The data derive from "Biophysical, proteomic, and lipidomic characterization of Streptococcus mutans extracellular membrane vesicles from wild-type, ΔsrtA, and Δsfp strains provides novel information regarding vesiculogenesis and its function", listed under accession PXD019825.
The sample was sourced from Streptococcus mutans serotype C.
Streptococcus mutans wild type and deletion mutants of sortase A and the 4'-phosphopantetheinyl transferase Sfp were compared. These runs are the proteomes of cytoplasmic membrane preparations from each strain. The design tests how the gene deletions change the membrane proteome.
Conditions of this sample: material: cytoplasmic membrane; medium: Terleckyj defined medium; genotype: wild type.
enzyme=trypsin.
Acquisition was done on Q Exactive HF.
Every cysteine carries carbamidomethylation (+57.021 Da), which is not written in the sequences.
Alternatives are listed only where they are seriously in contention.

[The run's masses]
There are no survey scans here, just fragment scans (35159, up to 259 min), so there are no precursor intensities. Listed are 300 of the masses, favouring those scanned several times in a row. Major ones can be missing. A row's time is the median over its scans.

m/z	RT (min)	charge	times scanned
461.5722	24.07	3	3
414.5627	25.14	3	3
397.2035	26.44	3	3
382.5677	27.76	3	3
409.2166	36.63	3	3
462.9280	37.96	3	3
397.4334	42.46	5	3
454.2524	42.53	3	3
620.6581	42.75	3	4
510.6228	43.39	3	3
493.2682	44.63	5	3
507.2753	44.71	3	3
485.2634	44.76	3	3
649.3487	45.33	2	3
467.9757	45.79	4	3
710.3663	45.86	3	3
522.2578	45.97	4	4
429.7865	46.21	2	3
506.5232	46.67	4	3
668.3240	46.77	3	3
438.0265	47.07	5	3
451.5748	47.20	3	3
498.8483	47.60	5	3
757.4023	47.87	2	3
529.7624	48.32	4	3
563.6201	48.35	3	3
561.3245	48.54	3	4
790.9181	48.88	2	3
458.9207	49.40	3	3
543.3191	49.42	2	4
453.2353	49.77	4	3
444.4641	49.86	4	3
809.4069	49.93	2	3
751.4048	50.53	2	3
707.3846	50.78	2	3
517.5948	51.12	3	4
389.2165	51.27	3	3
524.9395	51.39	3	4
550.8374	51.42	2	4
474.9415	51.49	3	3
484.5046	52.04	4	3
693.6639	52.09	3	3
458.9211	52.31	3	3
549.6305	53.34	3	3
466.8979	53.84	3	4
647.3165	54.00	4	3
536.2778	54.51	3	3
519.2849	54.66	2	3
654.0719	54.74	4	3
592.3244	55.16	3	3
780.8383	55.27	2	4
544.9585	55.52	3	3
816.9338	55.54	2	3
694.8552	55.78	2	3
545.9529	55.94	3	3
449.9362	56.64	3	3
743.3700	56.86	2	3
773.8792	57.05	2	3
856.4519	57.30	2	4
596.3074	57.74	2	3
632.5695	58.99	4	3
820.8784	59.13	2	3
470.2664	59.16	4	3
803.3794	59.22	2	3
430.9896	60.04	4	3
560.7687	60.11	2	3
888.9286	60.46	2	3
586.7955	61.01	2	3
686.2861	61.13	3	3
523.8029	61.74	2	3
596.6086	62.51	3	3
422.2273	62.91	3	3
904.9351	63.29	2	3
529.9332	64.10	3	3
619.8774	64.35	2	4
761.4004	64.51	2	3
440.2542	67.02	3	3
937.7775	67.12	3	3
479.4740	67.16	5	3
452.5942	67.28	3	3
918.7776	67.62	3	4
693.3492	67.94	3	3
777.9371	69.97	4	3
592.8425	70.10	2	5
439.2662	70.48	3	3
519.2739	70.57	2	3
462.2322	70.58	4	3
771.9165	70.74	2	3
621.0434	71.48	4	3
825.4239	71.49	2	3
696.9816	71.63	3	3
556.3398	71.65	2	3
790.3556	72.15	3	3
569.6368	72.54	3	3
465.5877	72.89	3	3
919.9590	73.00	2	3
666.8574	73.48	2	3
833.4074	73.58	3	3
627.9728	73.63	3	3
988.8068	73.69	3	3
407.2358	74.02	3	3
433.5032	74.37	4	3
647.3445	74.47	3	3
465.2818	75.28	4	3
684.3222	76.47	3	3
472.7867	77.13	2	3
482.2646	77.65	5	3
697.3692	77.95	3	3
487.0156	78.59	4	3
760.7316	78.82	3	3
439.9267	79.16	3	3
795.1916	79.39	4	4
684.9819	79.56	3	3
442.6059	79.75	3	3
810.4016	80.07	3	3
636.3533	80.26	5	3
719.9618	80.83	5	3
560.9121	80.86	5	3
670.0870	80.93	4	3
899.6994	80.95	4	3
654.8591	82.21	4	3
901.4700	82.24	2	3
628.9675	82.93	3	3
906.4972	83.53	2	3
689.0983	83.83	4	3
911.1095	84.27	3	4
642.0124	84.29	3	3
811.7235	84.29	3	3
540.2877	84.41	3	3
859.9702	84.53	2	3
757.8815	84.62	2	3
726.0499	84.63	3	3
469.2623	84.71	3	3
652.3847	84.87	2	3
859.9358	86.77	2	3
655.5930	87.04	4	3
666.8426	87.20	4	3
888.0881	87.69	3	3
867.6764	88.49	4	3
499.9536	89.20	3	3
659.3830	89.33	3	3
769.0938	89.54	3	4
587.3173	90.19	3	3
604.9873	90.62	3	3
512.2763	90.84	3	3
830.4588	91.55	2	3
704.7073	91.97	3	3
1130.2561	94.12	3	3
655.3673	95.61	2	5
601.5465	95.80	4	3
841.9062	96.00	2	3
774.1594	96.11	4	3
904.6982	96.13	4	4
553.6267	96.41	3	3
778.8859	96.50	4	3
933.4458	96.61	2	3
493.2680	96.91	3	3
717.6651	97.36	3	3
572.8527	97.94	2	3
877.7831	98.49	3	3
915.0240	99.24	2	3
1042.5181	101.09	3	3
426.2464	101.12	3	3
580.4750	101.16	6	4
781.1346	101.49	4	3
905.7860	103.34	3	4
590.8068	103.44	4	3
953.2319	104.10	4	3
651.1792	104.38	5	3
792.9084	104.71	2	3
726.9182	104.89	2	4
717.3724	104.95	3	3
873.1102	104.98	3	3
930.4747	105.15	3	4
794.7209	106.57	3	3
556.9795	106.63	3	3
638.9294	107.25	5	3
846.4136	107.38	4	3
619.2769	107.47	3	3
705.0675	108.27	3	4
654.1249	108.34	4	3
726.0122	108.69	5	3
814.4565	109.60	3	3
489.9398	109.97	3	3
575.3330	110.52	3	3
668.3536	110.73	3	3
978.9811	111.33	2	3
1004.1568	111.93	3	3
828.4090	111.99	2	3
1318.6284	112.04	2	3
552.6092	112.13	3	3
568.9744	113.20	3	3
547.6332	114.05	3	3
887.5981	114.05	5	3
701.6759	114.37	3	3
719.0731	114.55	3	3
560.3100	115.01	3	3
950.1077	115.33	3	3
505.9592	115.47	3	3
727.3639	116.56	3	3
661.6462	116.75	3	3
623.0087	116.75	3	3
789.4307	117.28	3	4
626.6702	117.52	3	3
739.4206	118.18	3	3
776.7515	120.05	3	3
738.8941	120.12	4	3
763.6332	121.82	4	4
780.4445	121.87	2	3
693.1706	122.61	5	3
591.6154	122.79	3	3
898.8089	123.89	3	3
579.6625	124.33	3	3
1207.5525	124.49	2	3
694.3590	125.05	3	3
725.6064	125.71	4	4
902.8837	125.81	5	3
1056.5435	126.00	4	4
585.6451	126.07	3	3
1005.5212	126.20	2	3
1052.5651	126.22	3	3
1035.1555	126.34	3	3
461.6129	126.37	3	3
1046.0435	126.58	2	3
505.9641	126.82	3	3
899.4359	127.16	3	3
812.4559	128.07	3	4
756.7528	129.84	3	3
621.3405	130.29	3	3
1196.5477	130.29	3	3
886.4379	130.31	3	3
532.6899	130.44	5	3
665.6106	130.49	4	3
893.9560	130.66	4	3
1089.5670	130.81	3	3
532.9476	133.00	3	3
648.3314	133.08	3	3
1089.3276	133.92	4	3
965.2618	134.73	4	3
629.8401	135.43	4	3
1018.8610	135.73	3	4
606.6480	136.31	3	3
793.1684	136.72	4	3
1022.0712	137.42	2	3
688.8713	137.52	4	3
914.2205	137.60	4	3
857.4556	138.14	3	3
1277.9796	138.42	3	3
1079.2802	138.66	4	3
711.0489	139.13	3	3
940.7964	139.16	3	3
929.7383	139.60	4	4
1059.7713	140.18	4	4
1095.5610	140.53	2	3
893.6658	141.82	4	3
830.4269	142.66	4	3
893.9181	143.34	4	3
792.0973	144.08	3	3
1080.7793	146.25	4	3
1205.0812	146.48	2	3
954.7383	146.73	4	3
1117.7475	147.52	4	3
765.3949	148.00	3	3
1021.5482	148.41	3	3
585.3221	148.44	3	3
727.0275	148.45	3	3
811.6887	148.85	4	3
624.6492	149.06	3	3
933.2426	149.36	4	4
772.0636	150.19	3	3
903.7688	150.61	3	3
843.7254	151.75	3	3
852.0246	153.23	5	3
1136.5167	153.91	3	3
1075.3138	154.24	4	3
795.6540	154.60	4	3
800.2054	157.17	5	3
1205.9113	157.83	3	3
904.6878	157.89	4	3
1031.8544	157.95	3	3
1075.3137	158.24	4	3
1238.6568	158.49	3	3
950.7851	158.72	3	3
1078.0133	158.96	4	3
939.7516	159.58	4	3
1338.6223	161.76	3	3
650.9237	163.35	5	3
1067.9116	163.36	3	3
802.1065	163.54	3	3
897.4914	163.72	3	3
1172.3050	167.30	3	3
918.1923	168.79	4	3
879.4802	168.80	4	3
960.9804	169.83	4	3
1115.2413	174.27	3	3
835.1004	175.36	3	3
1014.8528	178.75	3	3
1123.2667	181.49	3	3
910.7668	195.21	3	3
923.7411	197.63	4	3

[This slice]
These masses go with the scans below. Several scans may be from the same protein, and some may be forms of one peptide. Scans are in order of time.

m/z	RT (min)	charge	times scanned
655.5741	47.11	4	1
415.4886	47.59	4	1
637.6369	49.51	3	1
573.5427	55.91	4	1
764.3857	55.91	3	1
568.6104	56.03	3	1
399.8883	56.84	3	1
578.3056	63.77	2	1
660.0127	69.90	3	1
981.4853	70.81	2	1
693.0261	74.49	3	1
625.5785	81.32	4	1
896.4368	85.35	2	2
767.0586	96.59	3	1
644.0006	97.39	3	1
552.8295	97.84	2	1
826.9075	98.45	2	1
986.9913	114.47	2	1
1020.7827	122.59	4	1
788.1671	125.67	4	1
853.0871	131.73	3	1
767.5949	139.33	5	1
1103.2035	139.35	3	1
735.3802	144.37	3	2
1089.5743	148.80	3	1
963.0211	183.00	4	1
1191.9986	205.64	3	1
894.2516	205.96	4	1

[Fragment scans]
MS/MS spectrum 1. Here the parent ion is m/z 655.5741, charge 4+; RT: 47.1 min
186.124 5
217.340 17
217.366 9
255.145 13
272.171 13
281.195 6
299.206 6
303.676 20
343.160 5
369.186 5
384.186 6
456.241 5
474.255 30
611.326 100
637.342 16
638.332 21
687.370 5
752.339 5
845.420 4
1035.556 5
Ranking:
1. GKLPCFNNNAHYSVATASNVPTEK (90%)
Protein: ATP-binding protein (SMU_683, Q8DV33)
Fragment matches: b(2) = 186.124, b(3)-H2O = 281.195, b(3) = 299.206, y(4)-H2O = 456.241, y(4) = 474.255, y(6) = 687.370, b(13)^2 = 752.339, y(8) = 845.420

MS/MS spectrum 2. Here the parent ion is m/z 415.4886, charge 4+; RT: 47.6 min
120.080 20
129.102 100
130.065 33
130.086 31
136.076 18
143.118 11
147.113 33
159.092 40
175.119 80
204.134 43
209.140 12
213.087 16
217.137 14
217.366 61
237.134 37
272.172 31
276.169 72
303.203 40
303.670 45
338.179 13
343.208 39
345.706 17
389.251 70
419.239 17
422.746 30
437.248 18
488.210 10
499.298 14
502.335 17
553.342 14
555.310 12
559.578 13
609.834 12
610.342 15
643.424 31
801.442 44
Ranking:
1. HVTVLEEAHNILKR (90%)
Protein: ATP-binding protein (SMU_683, Q8DV33)
Fragment matches: y(1) = 175.119, a(2) = 209.140, b(2) = 237.134, b(3) = 338.179, b(4)-H2O = 419.239, b(4) = 437.248, y(9)^2 = 555.310, y(5) = 643.424

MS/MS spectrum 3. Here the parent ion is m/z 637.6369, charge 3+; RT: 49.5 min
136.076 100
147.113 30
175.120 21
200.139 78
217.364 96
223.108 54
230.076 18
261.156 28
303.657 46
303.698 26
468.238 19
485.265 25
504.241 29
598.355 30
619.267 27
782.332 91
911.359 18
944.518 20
Ranking:
1. NIKEIIDSSEYDNENK (99%)
Protein: ATP-binding protein (SMU_683, Q8DV33)
Fragment matches: imm(Y) = 136.076, y(1) = 147.113, a(2) = 200.139, int. DN = 230.076, y(2) = 261.156, y(4) = 504.241, b(5) = 598.355, y(5) = 619.267, y(6) = 782.332

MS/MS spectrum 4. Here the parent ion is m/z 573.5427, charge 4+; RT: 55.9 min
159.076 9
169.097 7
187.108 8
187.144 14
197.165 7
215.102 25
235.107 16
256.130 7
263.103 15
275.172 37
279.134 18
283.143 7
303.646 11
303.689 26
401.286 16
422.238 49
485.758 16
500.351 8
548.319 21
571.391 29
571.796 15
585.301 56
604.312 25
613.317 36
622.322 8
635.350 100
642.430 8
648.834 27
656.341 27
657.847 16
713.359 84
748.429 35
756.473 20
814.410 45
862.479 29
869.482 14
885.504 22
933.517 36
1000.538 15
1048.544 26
Ranking:
1. KLFSVNSGHATTAYTGAYFGAK (90%)
Protein: Mannitol-1-phosphate 5-dehydrogenase (mtlD, Q02418)
Fragment matches: int. TG = 159.076, int. SV-H2O = 169.097, int. SV = 187.108, int. FS = 235.107, y(3) = 275.172, y(4) = 422.238, b(9)^2 = 485.758, b(11)^2 = 571.796, y(5) = 585.301, b(12)-H2O^2 = 613.317, b(12)^2 = 622.322, b(13)-H2O^2 = 648.834, y(6) = 656.341, b(13)^2 = 657.847, y(7) = 713.359, y(8) = 814.410
Probably co-isolated: FDENAAVIIR, 2+, precursor 574.31. Ions: b(2) = 263.103, y(3) = 401.286, y(4) = 500.351, y(5) = 571.391, y(6) = 642.430, y(7) = 756.473, y(9) = 1000.538

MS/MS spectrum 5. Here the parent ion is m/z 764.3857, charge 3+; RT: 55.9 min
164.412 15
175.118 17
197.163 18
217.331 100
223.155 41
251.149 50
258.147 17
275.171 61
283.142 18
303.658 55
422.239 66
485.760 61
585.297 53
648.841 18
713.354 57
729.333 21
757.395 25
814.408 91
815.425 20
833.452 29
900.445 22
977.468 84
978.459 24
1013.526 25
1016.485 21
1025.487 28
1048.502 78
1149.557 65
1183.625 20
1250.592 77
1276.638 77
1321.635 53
The same neutral mass as scan 4, at another charge and at about the same time. Shared peaks include scan 4's b(9)^2, y(3), y(4), y(5), y(7) and y(8).
Ranking:
1. KLFSVNSGHATTAYTGAYFGAK (99%)
Protein: Mannitol-1-phosphate 5-dehydrogenase (mtlD, Q02418)
Fragment matches: y(3)-NH3 = 258.147, y(3) = 275.171, y(4) = 422.239, b(9)^2 = 485.760, y(5) = 585.297, b(13)-H2O^2 = 648.841, y(7) = 713.354, y(8) = 814.408, b(8)-H2O = 815.425, b(8) = 833.452, y(9) = 977.468, y(20)-H2O^2 = 1016.485, y(20)^2 = 1025.487, y(10) = 1048.502, y(11) = 1149.557, y(12) = 1250.592, y(13) = 1321.635

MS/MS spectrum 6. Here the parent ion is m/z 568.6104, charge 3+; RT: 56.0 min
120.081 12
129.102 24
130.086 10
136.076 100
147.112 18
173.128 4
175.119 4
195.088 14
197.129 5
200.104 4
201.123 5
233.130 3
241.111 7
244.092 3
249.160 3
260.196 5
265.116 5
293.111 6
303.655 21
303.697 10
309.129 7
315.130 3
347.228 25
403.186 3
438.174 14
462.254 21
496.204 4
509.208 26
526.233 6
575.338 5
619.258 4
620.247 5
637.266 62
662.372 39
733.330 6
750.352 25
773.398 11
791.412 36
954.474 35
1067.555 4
Ranking:
1. GHNEAQIYESIDSLK (99%)
Protein: Heme chaperone HemW (IGS65_001555, A0AAX1K3C8)
Fragment matches: y(1)-H2O = 129.102, y(1)-NH3 = 130.086, imm(Y) = 136.076, y(1) = 147.112, int. SI-CO = 173.128, b(2) = 195.088, int. AQ = 200.104, int. SI = 201.123, int. NE = 244.092, y(2) = 260.196, int. YE-CO = 265.116, int. YE = 293.111, b(3) = 309.129, int. NEA = 315.130, y(3) = 347.228, b(4) = 438.174, y(4) = 462.254, b(5) = 509.208, y(5) = 575.338, b(6)-H2O = 619.258, b(6) = 637.266, y(6) = 662.372, b(7)-NH3 = 733.330, b(7) = 750.352, y(7)-H2O = 773.398, y(7) = 791.412, y(8) = 954.474, y(9) = 1067.555

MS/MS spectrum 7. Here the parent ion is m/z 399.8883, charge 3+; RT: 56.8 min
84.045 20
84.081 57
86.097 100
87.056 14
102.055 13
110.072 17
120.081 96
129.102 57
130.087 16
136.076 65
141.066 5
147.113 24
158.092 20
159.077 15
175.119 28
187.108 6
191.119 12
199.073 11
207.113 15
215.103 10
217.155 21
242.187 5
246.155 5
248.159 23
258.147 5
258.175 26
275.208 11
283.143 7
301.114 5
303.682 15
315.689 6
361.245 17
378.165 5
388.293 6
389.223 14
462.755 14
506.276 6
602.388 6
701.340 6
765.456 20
Ranking:
1. VDAFYDVLKK (99%)
Protein: Probable dual-specificity RNA methyltransferase RlmN (rlmN, Q8DVG8)
Fragment matches: imm(K-NH3) = 84.081, imm(L/I) = 86.097, imm(F) = 120.081, y(1)-H2O = 129.102, y(1)-NH3 = 130.087, imm(Y) = 136.076, y(1) = 147.113, a(2) = 187.108, b(2) = 215.103, int. LK = 242.187, a(3) = 258.147, y(2) = 275.208, int. YDV = 378.165, y(3) = 388.293, y(5) = 602.388, y(6) = 765.456

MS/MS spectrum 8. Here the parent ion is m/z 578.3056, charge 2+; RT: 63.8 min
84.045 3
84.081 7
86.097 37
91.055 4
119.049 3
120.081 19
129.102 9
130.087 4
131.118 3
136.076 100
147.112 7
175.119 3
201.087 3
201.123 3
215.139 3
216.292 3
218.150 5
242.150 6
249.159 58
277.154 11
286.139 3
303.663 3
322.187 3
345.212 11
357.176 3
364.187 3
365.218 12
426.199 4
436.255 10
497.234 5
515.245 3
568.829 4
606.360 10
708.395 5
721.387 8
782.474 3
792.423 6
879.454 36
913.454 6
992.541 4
Ranking:
1. YLSADGLAFAK (99%)
Protein: Mannitol-1-phosphate 5-dehydrogenase (mtlD, Q02418)
Fragment matches: imm(K-NH3) = 84.081, imm(L/I) = 86.097, imm(F) = 120.081, y(1)-H2O = 129.102, y(1)-NH3 = 130.087, imm(Y) = 136.076, y(1) = 147.112, y(2)-NH3 = 201.123, y(2) = 218.150, int. GLA = 242.150, a(2) = 249.159, b(2) = 277.154, int. DGL = 286.139, int. ADGL = 357.176, b(3) = 364.187, y(3) = 365.218, y(4) = 436.255, y(6) = 606.360, y(7) = 721.387, y(8) = 792.423, y(9) = 879.454, y(10) = 992.541

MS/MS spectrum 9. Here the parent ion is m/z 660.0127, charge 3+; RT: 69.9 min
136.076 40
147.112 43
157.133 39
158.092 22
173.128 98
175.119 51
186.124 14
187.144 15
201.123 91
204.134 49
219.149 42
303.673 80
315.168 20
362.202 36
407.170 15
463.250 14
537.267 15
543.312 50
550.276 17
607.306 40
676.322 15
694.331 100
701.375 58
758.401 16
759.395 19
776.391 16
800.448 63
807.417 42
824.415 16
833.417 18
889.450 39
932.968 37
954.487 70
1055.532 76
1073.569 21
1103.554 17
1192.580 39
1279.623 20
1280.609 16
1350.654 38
Ranking:
1. ISLNSLASHTFISGSTGTGK (99%)
Protein: ATP-binding protein (SMU_683, Q8DV33)
Fragment matches: y(1) = 147.112, a(2) = 173.128, y(2)-H2O = 186.124, b(2) = 201.123, y(2) = 204.134, int. SLN = 315.168, y(4) = 362.202, y(5) = 463.250, y(6) = 550.276, y(7) = 607.306, y(8)-H2O = 676.322, y(8) = 694.331, b(15)^2 = 758.401, y(9) = 807.417, y(18)^2 = 889.450, y(19)^2 = 932.968, y(10) = 954.487, y(11) = 1055.532, y(12) = 1192.580, y(13) = 1279.623, y(14) = 1350.654
Probably co-isolated: FVCLVSAPEGLK, 2+, precursor 660.36. Ions: b(3) = 407.170, y(5) = 543.312, y(8) = 800.448, y(10) = 1073.569

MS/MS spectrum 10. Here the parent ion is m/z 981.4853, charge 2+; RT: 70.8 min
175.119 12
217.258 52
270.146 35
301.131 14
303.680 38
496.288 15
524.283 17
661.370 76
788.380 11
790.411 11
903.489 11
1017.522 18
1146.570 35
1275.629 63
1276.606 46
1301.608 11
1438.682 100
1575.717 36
Ranking:
1. LSSVHYEENLEPFIER (99%)
Protein: Mannitol-1-phosphate 5-dehydrogenase (mtlD, Q02418)
Fragment matches: y(1) = 175.119, b(3)-H2O = 270.146, int. HY = 301.131, a(5) = 496.288, b(5) = 524.283, y(5) = 661.370, y(12)^2 = 788.380, y(6) = 790.411, y(7) = 903.489, y(8) = 1017.522, y(9) = 1146.570, y(10) = 1275.629, b(11) = 1301.608, y(11) = 1438.682, y(12) = 1575.717

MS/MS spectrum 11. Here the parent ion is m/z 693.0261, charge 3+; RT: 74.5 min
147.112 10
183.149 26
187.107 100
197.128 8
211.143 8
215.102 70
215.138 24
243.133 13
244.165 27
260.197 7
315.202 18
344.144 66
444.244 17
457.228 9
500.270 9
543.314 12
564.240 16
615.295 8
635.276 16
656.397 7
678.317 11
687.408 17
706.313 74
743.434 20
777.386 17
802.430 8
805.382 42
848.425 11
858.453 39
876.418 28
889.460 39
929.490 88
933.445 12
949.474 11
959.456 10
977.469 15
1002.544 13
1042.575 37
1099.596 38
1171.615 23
Ranking: no confident match

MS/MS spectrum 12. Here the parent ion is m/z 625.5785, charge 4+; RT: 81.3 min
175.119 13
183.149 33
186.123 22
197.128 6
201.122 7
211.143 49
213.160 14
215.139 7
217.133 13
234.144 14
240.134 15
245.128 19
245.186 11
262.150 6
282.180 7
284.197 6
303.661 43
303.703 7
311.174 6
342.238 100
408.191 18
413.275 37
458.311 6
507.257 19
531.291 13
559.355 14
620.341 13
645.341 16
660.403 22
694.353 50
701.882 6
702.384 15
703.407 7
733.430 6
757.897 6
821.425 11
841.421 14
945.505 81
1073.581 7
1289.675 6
Ranking:
1. TGKPFYFQQLSEKPDILCLSK (99%)
Protein: Aminotransferase (SMU_376, Q8DVT9)
Fragment matches: y(2) = 234.144, y(4)-H2O^2 = 245.128, int. PFY = 408.191, y(4) = 507.257, b(5) = 531.291, y(5) = 620.341, y(11)^2 = 645.341, b(6) = 694.353, y(12)^2 = 701.882, y(6) = 733.430, y(14)-NH3^2 = 821.425, b(7) = 841.421, y(8) = 945.505, y(11) = 1289.675

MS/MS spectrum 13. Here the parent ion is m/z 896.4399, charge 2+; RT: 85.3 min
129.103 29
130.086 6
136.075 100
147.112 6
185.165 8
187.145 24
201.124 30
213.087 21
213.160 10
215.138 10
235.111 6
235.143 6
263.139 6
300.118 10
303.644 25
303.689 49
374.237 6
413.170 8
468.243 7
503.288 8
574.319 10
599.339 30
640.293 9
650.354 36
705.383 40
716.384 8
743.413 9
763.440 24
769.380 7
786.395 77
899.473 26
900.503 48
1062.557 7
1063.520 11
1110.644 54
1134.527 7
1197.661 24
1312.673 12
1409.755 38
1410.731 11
Ranking: unidentified

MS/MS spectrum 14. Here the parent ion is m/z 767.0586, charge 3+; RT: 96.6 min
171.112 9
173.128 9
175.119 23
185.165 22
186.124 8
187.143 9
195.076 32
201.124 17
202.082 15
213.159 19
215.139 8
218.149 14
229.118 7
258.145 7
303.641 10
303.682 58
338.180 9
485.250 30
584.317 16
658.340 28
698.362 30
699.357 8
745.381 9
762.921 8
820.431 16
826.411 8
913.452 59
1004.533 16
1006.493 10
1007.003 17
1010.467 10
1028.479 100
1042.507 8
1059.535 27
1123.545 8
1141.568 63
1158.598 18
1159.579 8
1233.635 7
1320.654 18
Ranking:
1. VKDISDSISNVLDSQNVFYR (99%)
Protein: Aminotransferase (SMU_376, Q8DVT9)
Fragment matches: int. IS-CO = 173.128, y(1) = 175.119, int. VL-CO = 185.165, int. IS = 201.124, int. SN = 202.082, int. VL = 213.159, int. DI = 229.118, y(2) = 338.180, y(3) = 485.250, y(4) = 584.317, b(6) = 658.340, y(5) = 698.362, b(7) = 745.381, y(6) = 826.411, y(7) = 913.452, y(8)-H2O = 1010.467, y(8) = 1028.479, b(10)-NH3 = 1042.507, b(10) = 1059.535, y(9)-H2O = 1123.545, y(9) = 1141.568, b(11) = 1158.598

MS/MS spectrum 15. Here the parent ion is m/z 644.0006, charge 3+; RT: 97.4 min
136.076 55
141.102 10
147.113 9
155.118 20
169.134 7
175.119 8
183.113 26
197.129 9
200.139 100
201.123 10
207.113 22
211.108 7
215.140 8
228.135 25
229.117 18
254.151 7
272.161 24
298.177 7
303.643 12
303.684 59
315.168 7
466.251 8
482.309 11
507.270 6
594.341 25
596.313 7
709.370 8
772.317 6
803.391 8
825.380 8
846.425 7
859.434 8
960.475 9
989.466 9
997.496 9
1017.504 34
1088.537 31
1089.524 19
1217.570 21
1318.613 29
Ranking:
1. NISAILTEAGTDFDHVVK (99%)
Protein: RidA family protein (IGS65_001790, A0AAX1K384)
Fragment matches: y(1) = 147.113, int. IS-H2O = 183.113, int. LT-H2O = 197.129, a(2) = 200.139, int. IS = 201.123, b(2)-NH3 = 211.108, int. LT = 215.140, b(2) = 228.135, int. ISA-H2O = 254.151, int. ISA = 272.161, b(3) = 315.168, y(4) = 482.309, y(7) = 859.434, y(8) = 960.475, y(9) = 1017.504, y(10) = 1088.537, y(11) = 1217.570, y(12) = 1318.613

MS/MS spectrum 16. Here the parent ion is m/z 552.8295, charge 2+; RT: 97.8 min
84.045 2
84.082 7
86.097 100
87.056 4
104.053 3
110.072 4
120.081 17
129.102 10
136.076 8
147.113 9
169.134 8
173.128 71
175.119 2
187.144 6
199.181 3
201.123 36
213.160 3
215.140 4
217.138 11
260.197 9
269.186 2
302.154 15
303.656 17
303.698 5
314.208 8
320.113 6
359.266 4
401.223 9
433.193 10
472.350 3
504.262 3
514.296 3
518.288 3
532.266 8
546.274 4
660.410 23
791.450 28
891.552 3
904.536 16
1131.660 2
Ranking:
1. SLIMGMLVLK (99%)
Protein: ATP-binding protein (SMU_683, Q8DV33)
Fragment matches: imm(K-NH3) = 84.082, imm(L/I) = 86.097, imm(M) = 104.053, y(1)-H2O = 129.102, y(1) = 147.113, a(2) = 173.128, b(2) = 201.123, int. LV = 213.160, y(2) = 260.197, int. IMG = 302.154, b(3) = 314.208, y(3) = 359.266, int. GMLV = 401.223, int. IMGM = 433.193, y(4) = 472.350, y(6) = 660.410, y(7) = 791.450, y(8) = 904.536

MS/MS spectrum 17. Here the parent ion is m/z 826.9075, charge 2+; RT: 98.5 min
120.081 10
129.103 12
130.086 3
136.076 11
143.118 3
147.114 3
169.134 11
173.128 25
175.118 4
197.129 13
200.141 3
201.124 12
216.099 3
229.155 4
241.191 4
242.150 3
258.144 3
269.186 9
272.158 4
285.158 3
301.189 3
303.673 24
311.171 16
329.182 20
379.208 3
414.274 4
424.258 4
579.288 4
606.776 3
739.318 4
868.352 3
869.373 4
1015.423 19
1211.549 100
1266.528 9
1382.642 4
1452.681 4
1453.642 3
Ranking:
1. SIAGLPVFECAEFGR (99%)
Protein: ATP-binding protein (SMU_683, Q8DV33)
Fragment matches: imm(F) = 120.081, int. PV-CO = 169.134, a(2) = 173.128, y(1) = 175.118, int. PV = 197.129, b(2) = 201.124, int. IAG = 242.150, b(3) = 272.158, a(4) = 301.189, b(4)-H2O = 311.171, b(4) = 329.182, y(3) = 379.208, b(5)-H2O = 424.258, y(5) = 579.288, y(6) = 739.318, y(7) = 868.352, y(8) = 1015.423, y(10) = 1211.549, y(13) = 1452.681

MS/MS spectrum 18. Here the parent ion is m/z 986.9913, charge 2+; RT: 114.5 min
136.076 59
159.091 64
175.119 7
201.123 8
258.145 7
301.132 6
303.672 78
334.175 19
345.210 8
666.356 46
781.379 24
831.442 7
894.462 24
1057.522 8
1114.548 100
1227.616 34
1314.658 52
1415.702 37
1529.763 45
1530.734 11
Ranking:
1. SGLWNTSLGYIDSLYQR (99%)
Protein: Aminotransferase (SMU_376, Q8DVT9)
Fragment matches: imm(Y) = 136.076, imm(W) = 159.091, y(1) = 175.119, int. SL = 201.123, b(3) = 258.145, int. LGY = 334.175, y(5) = 666.356, y(6) = 781.379, y(7) = 894.462, y(8) = 1057.522, y(9) = 1114.548, y(10) = 1227.616, y(11) = 1314.658, y(12) = 1415.702, y(13) = 1529.763

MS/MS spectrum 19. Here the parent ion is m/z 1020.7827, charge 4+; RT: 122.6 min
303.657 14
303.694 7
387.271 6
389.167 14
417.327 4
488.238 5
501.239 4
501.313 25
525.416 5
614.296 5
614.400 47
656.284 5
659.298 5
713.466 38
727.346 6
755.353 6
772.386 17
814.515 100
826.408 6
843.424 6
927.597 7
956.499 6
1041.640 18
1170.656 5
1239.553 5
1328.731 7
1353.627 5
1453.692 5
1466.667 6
Ranking:
1. VSSDVGNIAIQNSSLSDIDVVDHTGDISAENLTVLNLVR (65%)
2. VSSDVGNIAIQNSSLSNIDVVDHTGDISAENLTVLNLVR with an M+1 precursor (25%)
More than one sequence is compatible with the scan.
Protein: DUF4097 family beta strand repeat protein (IGS65_000250, A0AAX1K2D8), if the peptide is right
Fragment matches (top candidate): y(3) = 387.271, b(4) = 389.167, b(5) = 488.238, y(4) = 501.313, y(5) = 614.400, b(7) = 659.298, y(6) = 713.466, b(8)-NH3 = 755.353, b(8) = 772.386, y(7) = 814.515, b(9) = 843.424, y(8) = 927.597, b(10) = 956.499, y(9) = 1041.640

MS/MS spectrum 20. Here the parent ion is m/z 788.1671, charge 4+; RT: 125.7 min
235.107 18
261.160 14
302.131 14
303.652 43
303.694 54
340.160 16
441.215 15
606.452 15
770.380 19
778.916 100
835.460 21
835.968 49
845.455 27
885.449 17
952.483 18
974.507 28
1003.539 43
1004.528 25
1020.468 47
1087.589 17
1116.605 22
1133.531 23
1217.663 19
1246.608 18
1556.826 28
Ranking:
1. SAGFDNISIDLIYALPNQTITDVKENVAK (90%)
Protein: Heme chaperone HemW (IGS65_001555, A0AAX1K3C8)
Fragment matches: int. YA = 235.107, int. PNQ = 340.160, y(14)^2 = 778.916, y(15)^2 = 835.460, y(9) = 1003.539, b(10) = 1020.468, y(10) = 1116.605, b(11) = 1133.531, y(11) = 1217.663, b(12) = 1246.608, y(14) = 1556.826

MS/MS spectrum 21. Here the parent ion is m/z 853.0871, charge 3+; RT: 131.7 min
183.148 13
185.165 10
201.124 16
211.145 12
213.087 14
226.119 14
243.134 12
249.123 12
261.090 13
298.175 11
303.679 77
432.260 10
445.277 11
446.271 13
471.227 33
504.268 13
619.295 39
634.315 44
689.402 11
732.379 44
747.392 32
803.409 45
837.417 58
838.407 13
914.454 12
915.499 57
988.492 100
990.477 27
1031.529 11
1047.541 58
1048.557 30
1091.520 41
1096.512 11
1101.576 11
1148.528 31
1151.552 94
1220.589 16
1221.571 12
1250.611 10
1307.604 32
Ranking:
1. FEDKFGLPLMEVYGQAIDDLEK (90%)
Protein: Heme chaperone HemW (IGS65_001555, A0AAX1K3C8)
Fragment matches: int. LP-CO = 183.148, int. LP = 211.145, int. LE = 243.134, a(2) = 249.123, int. ME = 261.090, int. KFGL = 446.271, int. PLME = 471.227, y(4) = 504.268, y(5) = 619.295, y(6) = 732.379, y(7) = 803.409, b(7) = 837.417, y(8)-NH3 = 914.454, y(9) = 988.492, b(9) = 1047.541, y(10) = 1151.552, y(11) = 1250.611

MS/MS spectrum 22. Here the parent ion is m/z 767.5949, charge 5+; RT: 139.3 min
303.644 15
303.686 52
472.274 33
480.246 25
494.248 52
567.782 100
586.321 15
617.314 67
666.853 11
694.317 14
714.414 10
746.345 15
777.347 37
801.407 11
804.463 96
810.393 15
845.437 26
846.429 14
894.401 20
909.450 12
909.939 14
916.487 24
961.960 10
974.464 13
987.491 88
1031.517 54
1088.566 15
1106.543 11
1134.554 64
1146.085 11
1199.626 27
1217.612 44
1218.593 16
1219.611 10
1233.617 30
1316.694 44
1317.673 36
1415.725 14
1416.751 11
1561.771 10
Ranking:
1. IVPAQVHEDPLFVVVEPFSEWVVETAAMKNPDLK (90%)
Protein: Mannitol-1-phosphate 5-dehydrogenase (mtlD, Q02418)
Fragment matches: y(4) = 472.274, y(5) = 586.321, y(6) = 714.414, int. PFSEWV = 746.345, y(14)^2 = 801.407, y(7) = 845.437, y(16)^2 = 909.450, y(8) = 916.487, y(17)-NH3^2 = 974.464, y(26)^3 = 987.491, y(18)^2 = 1031.517, y(10) = 1088.566, b(11) = 1199.626, y(11) = 1217.612, y(12) = 1316.694, b(25)-NH3^2 = 1415.725

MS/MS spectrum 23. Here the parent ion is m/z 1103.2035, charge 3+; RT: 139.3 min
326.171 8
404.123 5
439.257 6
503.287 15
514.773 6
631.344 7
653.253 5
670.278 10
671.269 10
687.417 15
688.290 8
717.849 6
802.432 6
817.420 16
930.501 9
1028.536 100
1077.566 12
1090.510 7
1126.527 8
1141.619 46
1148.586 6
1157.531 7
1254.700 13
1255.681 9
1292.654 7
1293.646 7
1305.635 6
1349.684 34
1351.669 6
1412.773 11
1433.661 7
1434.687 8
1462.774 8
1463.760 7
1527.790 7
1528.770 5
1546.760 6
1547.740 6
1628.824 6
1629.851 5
Ranking:
1. ESQNQTPLDIIACENMIGGSAFLWQEVQK with an M+1 precursor (85%)
Protein: Mannitol-1-phosphate 5-dehydrogenase (mtlD, Q02418)
Fragment matches: int. PLD = 326.171, int. CEN = 404.123, int. PLDI = 439.257, y(4) = 503.287, y(5) = 631.344, b(6)-H2O = 670.278, b(6)-NH3 = 671.269, b(6) = 688.290, y(6) = 817.420, y(7) = 930.501, y(8) = 1077.566, b(10) = 1126.527, y(11) = 1292.654, b(12)-NH3 = 1293.646, y(12) = 1349.684, y(24)-H2O^2 = 1351.669, y(13) = 1462.774

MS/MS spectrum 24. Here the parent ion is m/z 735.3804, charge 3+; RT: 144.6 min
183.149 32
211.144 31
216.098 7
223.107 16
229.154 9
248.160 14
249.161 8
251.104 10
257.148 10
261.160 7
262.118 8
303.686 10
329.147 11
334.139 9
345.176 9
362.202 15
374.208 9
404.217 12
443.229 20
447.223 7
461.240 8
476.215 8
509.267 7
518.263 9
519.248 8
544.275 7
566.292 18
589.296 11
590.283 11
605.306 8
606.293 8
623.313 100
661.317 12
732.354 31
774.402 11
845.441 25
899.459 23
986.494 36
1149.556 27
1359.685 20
Ranking: unassigned

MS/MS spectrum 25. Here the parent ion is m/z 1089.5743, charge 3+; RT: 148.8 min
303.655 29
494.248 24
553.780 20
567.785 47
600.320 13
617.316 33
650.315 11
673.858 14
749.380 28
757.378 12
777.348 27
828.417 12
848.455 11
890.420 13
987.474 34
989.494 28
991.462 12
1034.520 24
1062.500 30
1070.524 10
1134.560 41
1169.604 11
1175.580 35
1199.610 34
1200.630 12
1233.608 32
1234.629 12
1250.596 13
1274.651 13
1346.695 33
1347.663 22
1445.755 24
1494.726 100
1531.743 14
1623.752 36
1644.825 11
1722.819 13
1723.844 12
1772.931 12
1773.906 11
Ranking:
1. IVPAQVHEDPLFVVVEPFSEWVVETAAMK (90%)
Protein: Mannitol-1-phosphate 5-dehydrogenase (mtlD, Q02418)
Fragment matches: b(11)^2 = 600.320, y(6) = 650.315, b(12)^2 = 673.858, y(7) = 749.380, y(8) = 848.455, b(9) = 989.494, y(9) = 1034.520, b(11) = 1199.610, y(11) = 1250.596, b(12) = 1346.695, b(13) = 1445.755, y(13) = 1494.726, y(14) = 1623.752, y(15) = 1722.819, b(16) = 1772.931
Probably co-isolated: SNWFLEQVIATADEELASR, 2+, precursor 1090.04. Ions: b(6) = 777.348, y(9) = 991.462, y(10) = 1062.500, y(11) = 1175.580, y(12) = 1274.651, y(14) = 1531.743, y(15) = 1644.825

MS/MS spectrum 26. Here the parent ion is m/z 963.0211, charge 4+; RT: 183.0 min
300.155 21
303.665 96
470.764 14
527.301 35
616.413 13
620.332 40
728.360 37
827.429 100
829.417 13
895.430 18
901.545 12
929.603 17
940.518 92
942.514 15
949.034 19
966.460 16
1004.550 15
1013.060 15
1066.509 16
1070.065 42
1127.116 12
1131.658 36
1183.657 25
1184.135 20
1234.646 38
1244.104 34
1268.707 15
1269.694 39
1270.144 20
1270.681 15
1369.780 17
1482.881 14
Ranking: no reliable match

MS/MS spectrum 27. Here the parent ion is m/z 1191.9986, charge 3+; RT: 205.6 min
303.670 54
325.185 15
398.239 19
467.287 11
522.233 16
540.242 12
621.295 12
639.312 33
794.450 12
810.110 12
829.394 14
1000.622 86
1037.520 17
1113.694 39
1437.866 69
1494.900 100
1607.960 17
Ranking:
1. ENPQAVIDAVAETELITTAIGPNILPFIAQLIAK (60%)
Protein: Mannitol-1-phosphate 5-dehydrogenase (mtlD, Q02418), if the peptide is right
Fragment matches: int. PNI = 325.185, b(5)-H2O = 522.233, b(5) = 540.242, b(6)-H2O = 621.295, b(6) = 639.312, y(9) = 1000.622, b(10) = 1037.520, y(10) = 1113.694, y(13) = 1437.866, y(14) = 1494.900, y(15) = 1607.960

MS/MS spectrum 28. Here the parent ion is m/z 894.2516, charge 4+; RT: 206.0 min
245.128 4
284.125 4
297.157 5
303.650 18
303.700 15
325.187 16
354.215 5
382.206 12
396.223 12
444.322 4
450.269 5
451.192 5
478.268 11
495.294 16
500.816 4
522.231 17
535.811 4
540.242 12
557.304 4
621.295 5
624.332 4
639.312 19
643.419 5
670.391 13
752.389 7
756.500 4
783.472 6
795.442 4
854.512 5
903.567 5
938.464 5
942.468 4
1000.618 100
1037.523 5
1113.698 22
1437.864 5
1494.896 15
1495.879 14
Ranking:
1. ENPQAVIDAVAETELITTAIGPNILPFIAQLIAK (90%)
Protein: Mannitol-1-phosphate 5-dehydrogenase (mtlD, Q02418)
Fragment matches: int. PF = 245.128, int. PQA = 297.157, int. PNI = 325.187, int. IGPN = 382.206, int. PQAV = 396.223, y(4) = 444.322, b(4)-H2O = 451.192, y(9)^2 = 500.816, b(5)-H2O = 522.231, b(5) = 540.242, b(6)-H2O = 621.295, int. PQAVID = 624.332, b(6) = 639.312, y(6) = 643.419, int. PFIAQL = 670.391, b(7) = 752.389, y(7) = 756.500, y(8) = 903.567, b(9) = 938.464, y(9) = 1000.618, b(10) = 1037.523, y(10) = 1113.698, y(13) = 1437.864, y(14) = 1494.896

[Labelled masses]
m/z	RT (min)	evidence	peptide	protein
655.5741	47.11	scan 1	GKLPCFNNNAHYSVATASNVPTEK	ATP-binding protein (Q8DV33)
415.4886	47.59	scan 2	HVTVLEEAHNILKR	ATP-binding protein (Q8DV33)
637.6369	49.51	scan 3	NIKEIIDSSEYDNENK	ATP-binding protein (Q8DV33)
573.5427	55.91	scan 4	KLFSVNSGHATTAYTGAYFGAK	mtlD
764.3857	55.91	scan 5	KLFSVNSGHATTAYTGAYFGAK	mtlD
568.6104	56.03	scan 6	GHNEAQIYESIDSLK	Heme chaperone HemW (A0AAX1K3C8)
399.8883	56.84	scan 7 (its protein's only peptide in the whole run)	VDAFYDVLKK	rlmN (rests on one peptide)
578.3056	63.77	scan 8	YLSADGLAFAK	mtlD
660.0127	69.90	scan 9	ISLNSLASHTFISGSTGTGK	ATP-binding protein (Q8DV33)
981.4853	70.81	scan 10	LSSVHYEENLEPFIER	mtlD
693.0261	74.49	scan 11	unlabelled	-
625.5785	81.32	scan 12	TGKPFYFQQLSEKPDILCLSK	Aminotransferase (Q8DVT9)
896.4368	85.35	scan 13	unlabelled	-
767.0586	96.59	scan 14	VKDISDSISNVLDSQNVFYR	Aminotransferase (Q8DVT9)
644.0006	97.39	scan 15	NISAILTEAGTDFDHVVK	RidA family protein (A0AAX1K384)
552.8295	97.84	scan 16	SLIMGMLVLK	ATP-binding protein (Q8DV33)
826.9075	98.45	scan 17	SIAGLPVFECAEFGR	ATP-binding protein (Q8DV33)
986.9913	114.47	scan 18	SGLWNTSLGYIDSLYQR	Aminotransferase (Q8DVT9)
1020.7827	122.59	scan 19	VSSDVGNIAIQNSSLSDIDVVDHTGDISAENLTVLNLVR (uncertain)	DUF4097 family beta strand repeat protein (A0AAX1K2D8), if the peptide is right
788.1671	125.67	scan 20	SAGFDNISIDLIYALPNQTITDVKENVAK	Heme chaperone HemW (A0AAX1K3C8)
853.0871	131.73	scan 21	FEDKFGLPLMEVYGQAIDDLEK	Heme chaperone HemW (A0AAX1K3C8)
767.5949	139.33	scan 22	IVPAQVHEDPLFVVVEPFSEWVVETAAMKNPDLK	mtlD
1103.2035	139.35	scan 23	ESQNQTPLDIIACENMIGGSAFLWQEVQK with an M+1 precursor	mtlD
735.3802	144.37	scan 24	unlabelled	-
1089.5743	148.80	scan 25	IVPAQVHEDPLFVVVEPFSEWVVETAAMK	mtlD
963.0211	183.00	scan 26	unlabelled	-
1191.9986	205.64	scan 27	ENPQAVIDAVAETELITTAIGPNILPFIAQLIAK (uncertain)	mtlD, if the peptide is right
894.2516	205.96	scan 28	ENPQAVIDAVAETELITTAIGPNILPFIAQLIAK	mtlD

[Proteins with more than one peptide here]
- Scans 1, 2, 3, 9, 16 and 17: 6 peptides of ATP-binding protein (SMU_683, Q8DV33). These scans cover residues 187-210, 579-593, 624-643, 767-782, 834-843 and 861-874 of its 1137 residues.
- Scans 4, 5, 8, 10, 22, 23, 25 and 28: 7 peptides of Mannitol-1-phosphate 5-dehydrogenase (mtlD, Q02418). These scans cover residues 71-104, 111-150 and 163-234 of its 382 residues. Scan 27 may belong here too.
- Scans 6, 20 and 21: 3 peptides of Heme chaperone HemW (IGS65_001555, A0AAX1K3C8). These scans cover residues 134-177 and 326-347 of its 380 residues.
- Scans 12, 14 and 18: 3 peptides of Aminotransferase (SMU_376, Q8DVT9). These scans cover residues 42-58, 240-260 and 323-342 of its 412 residues.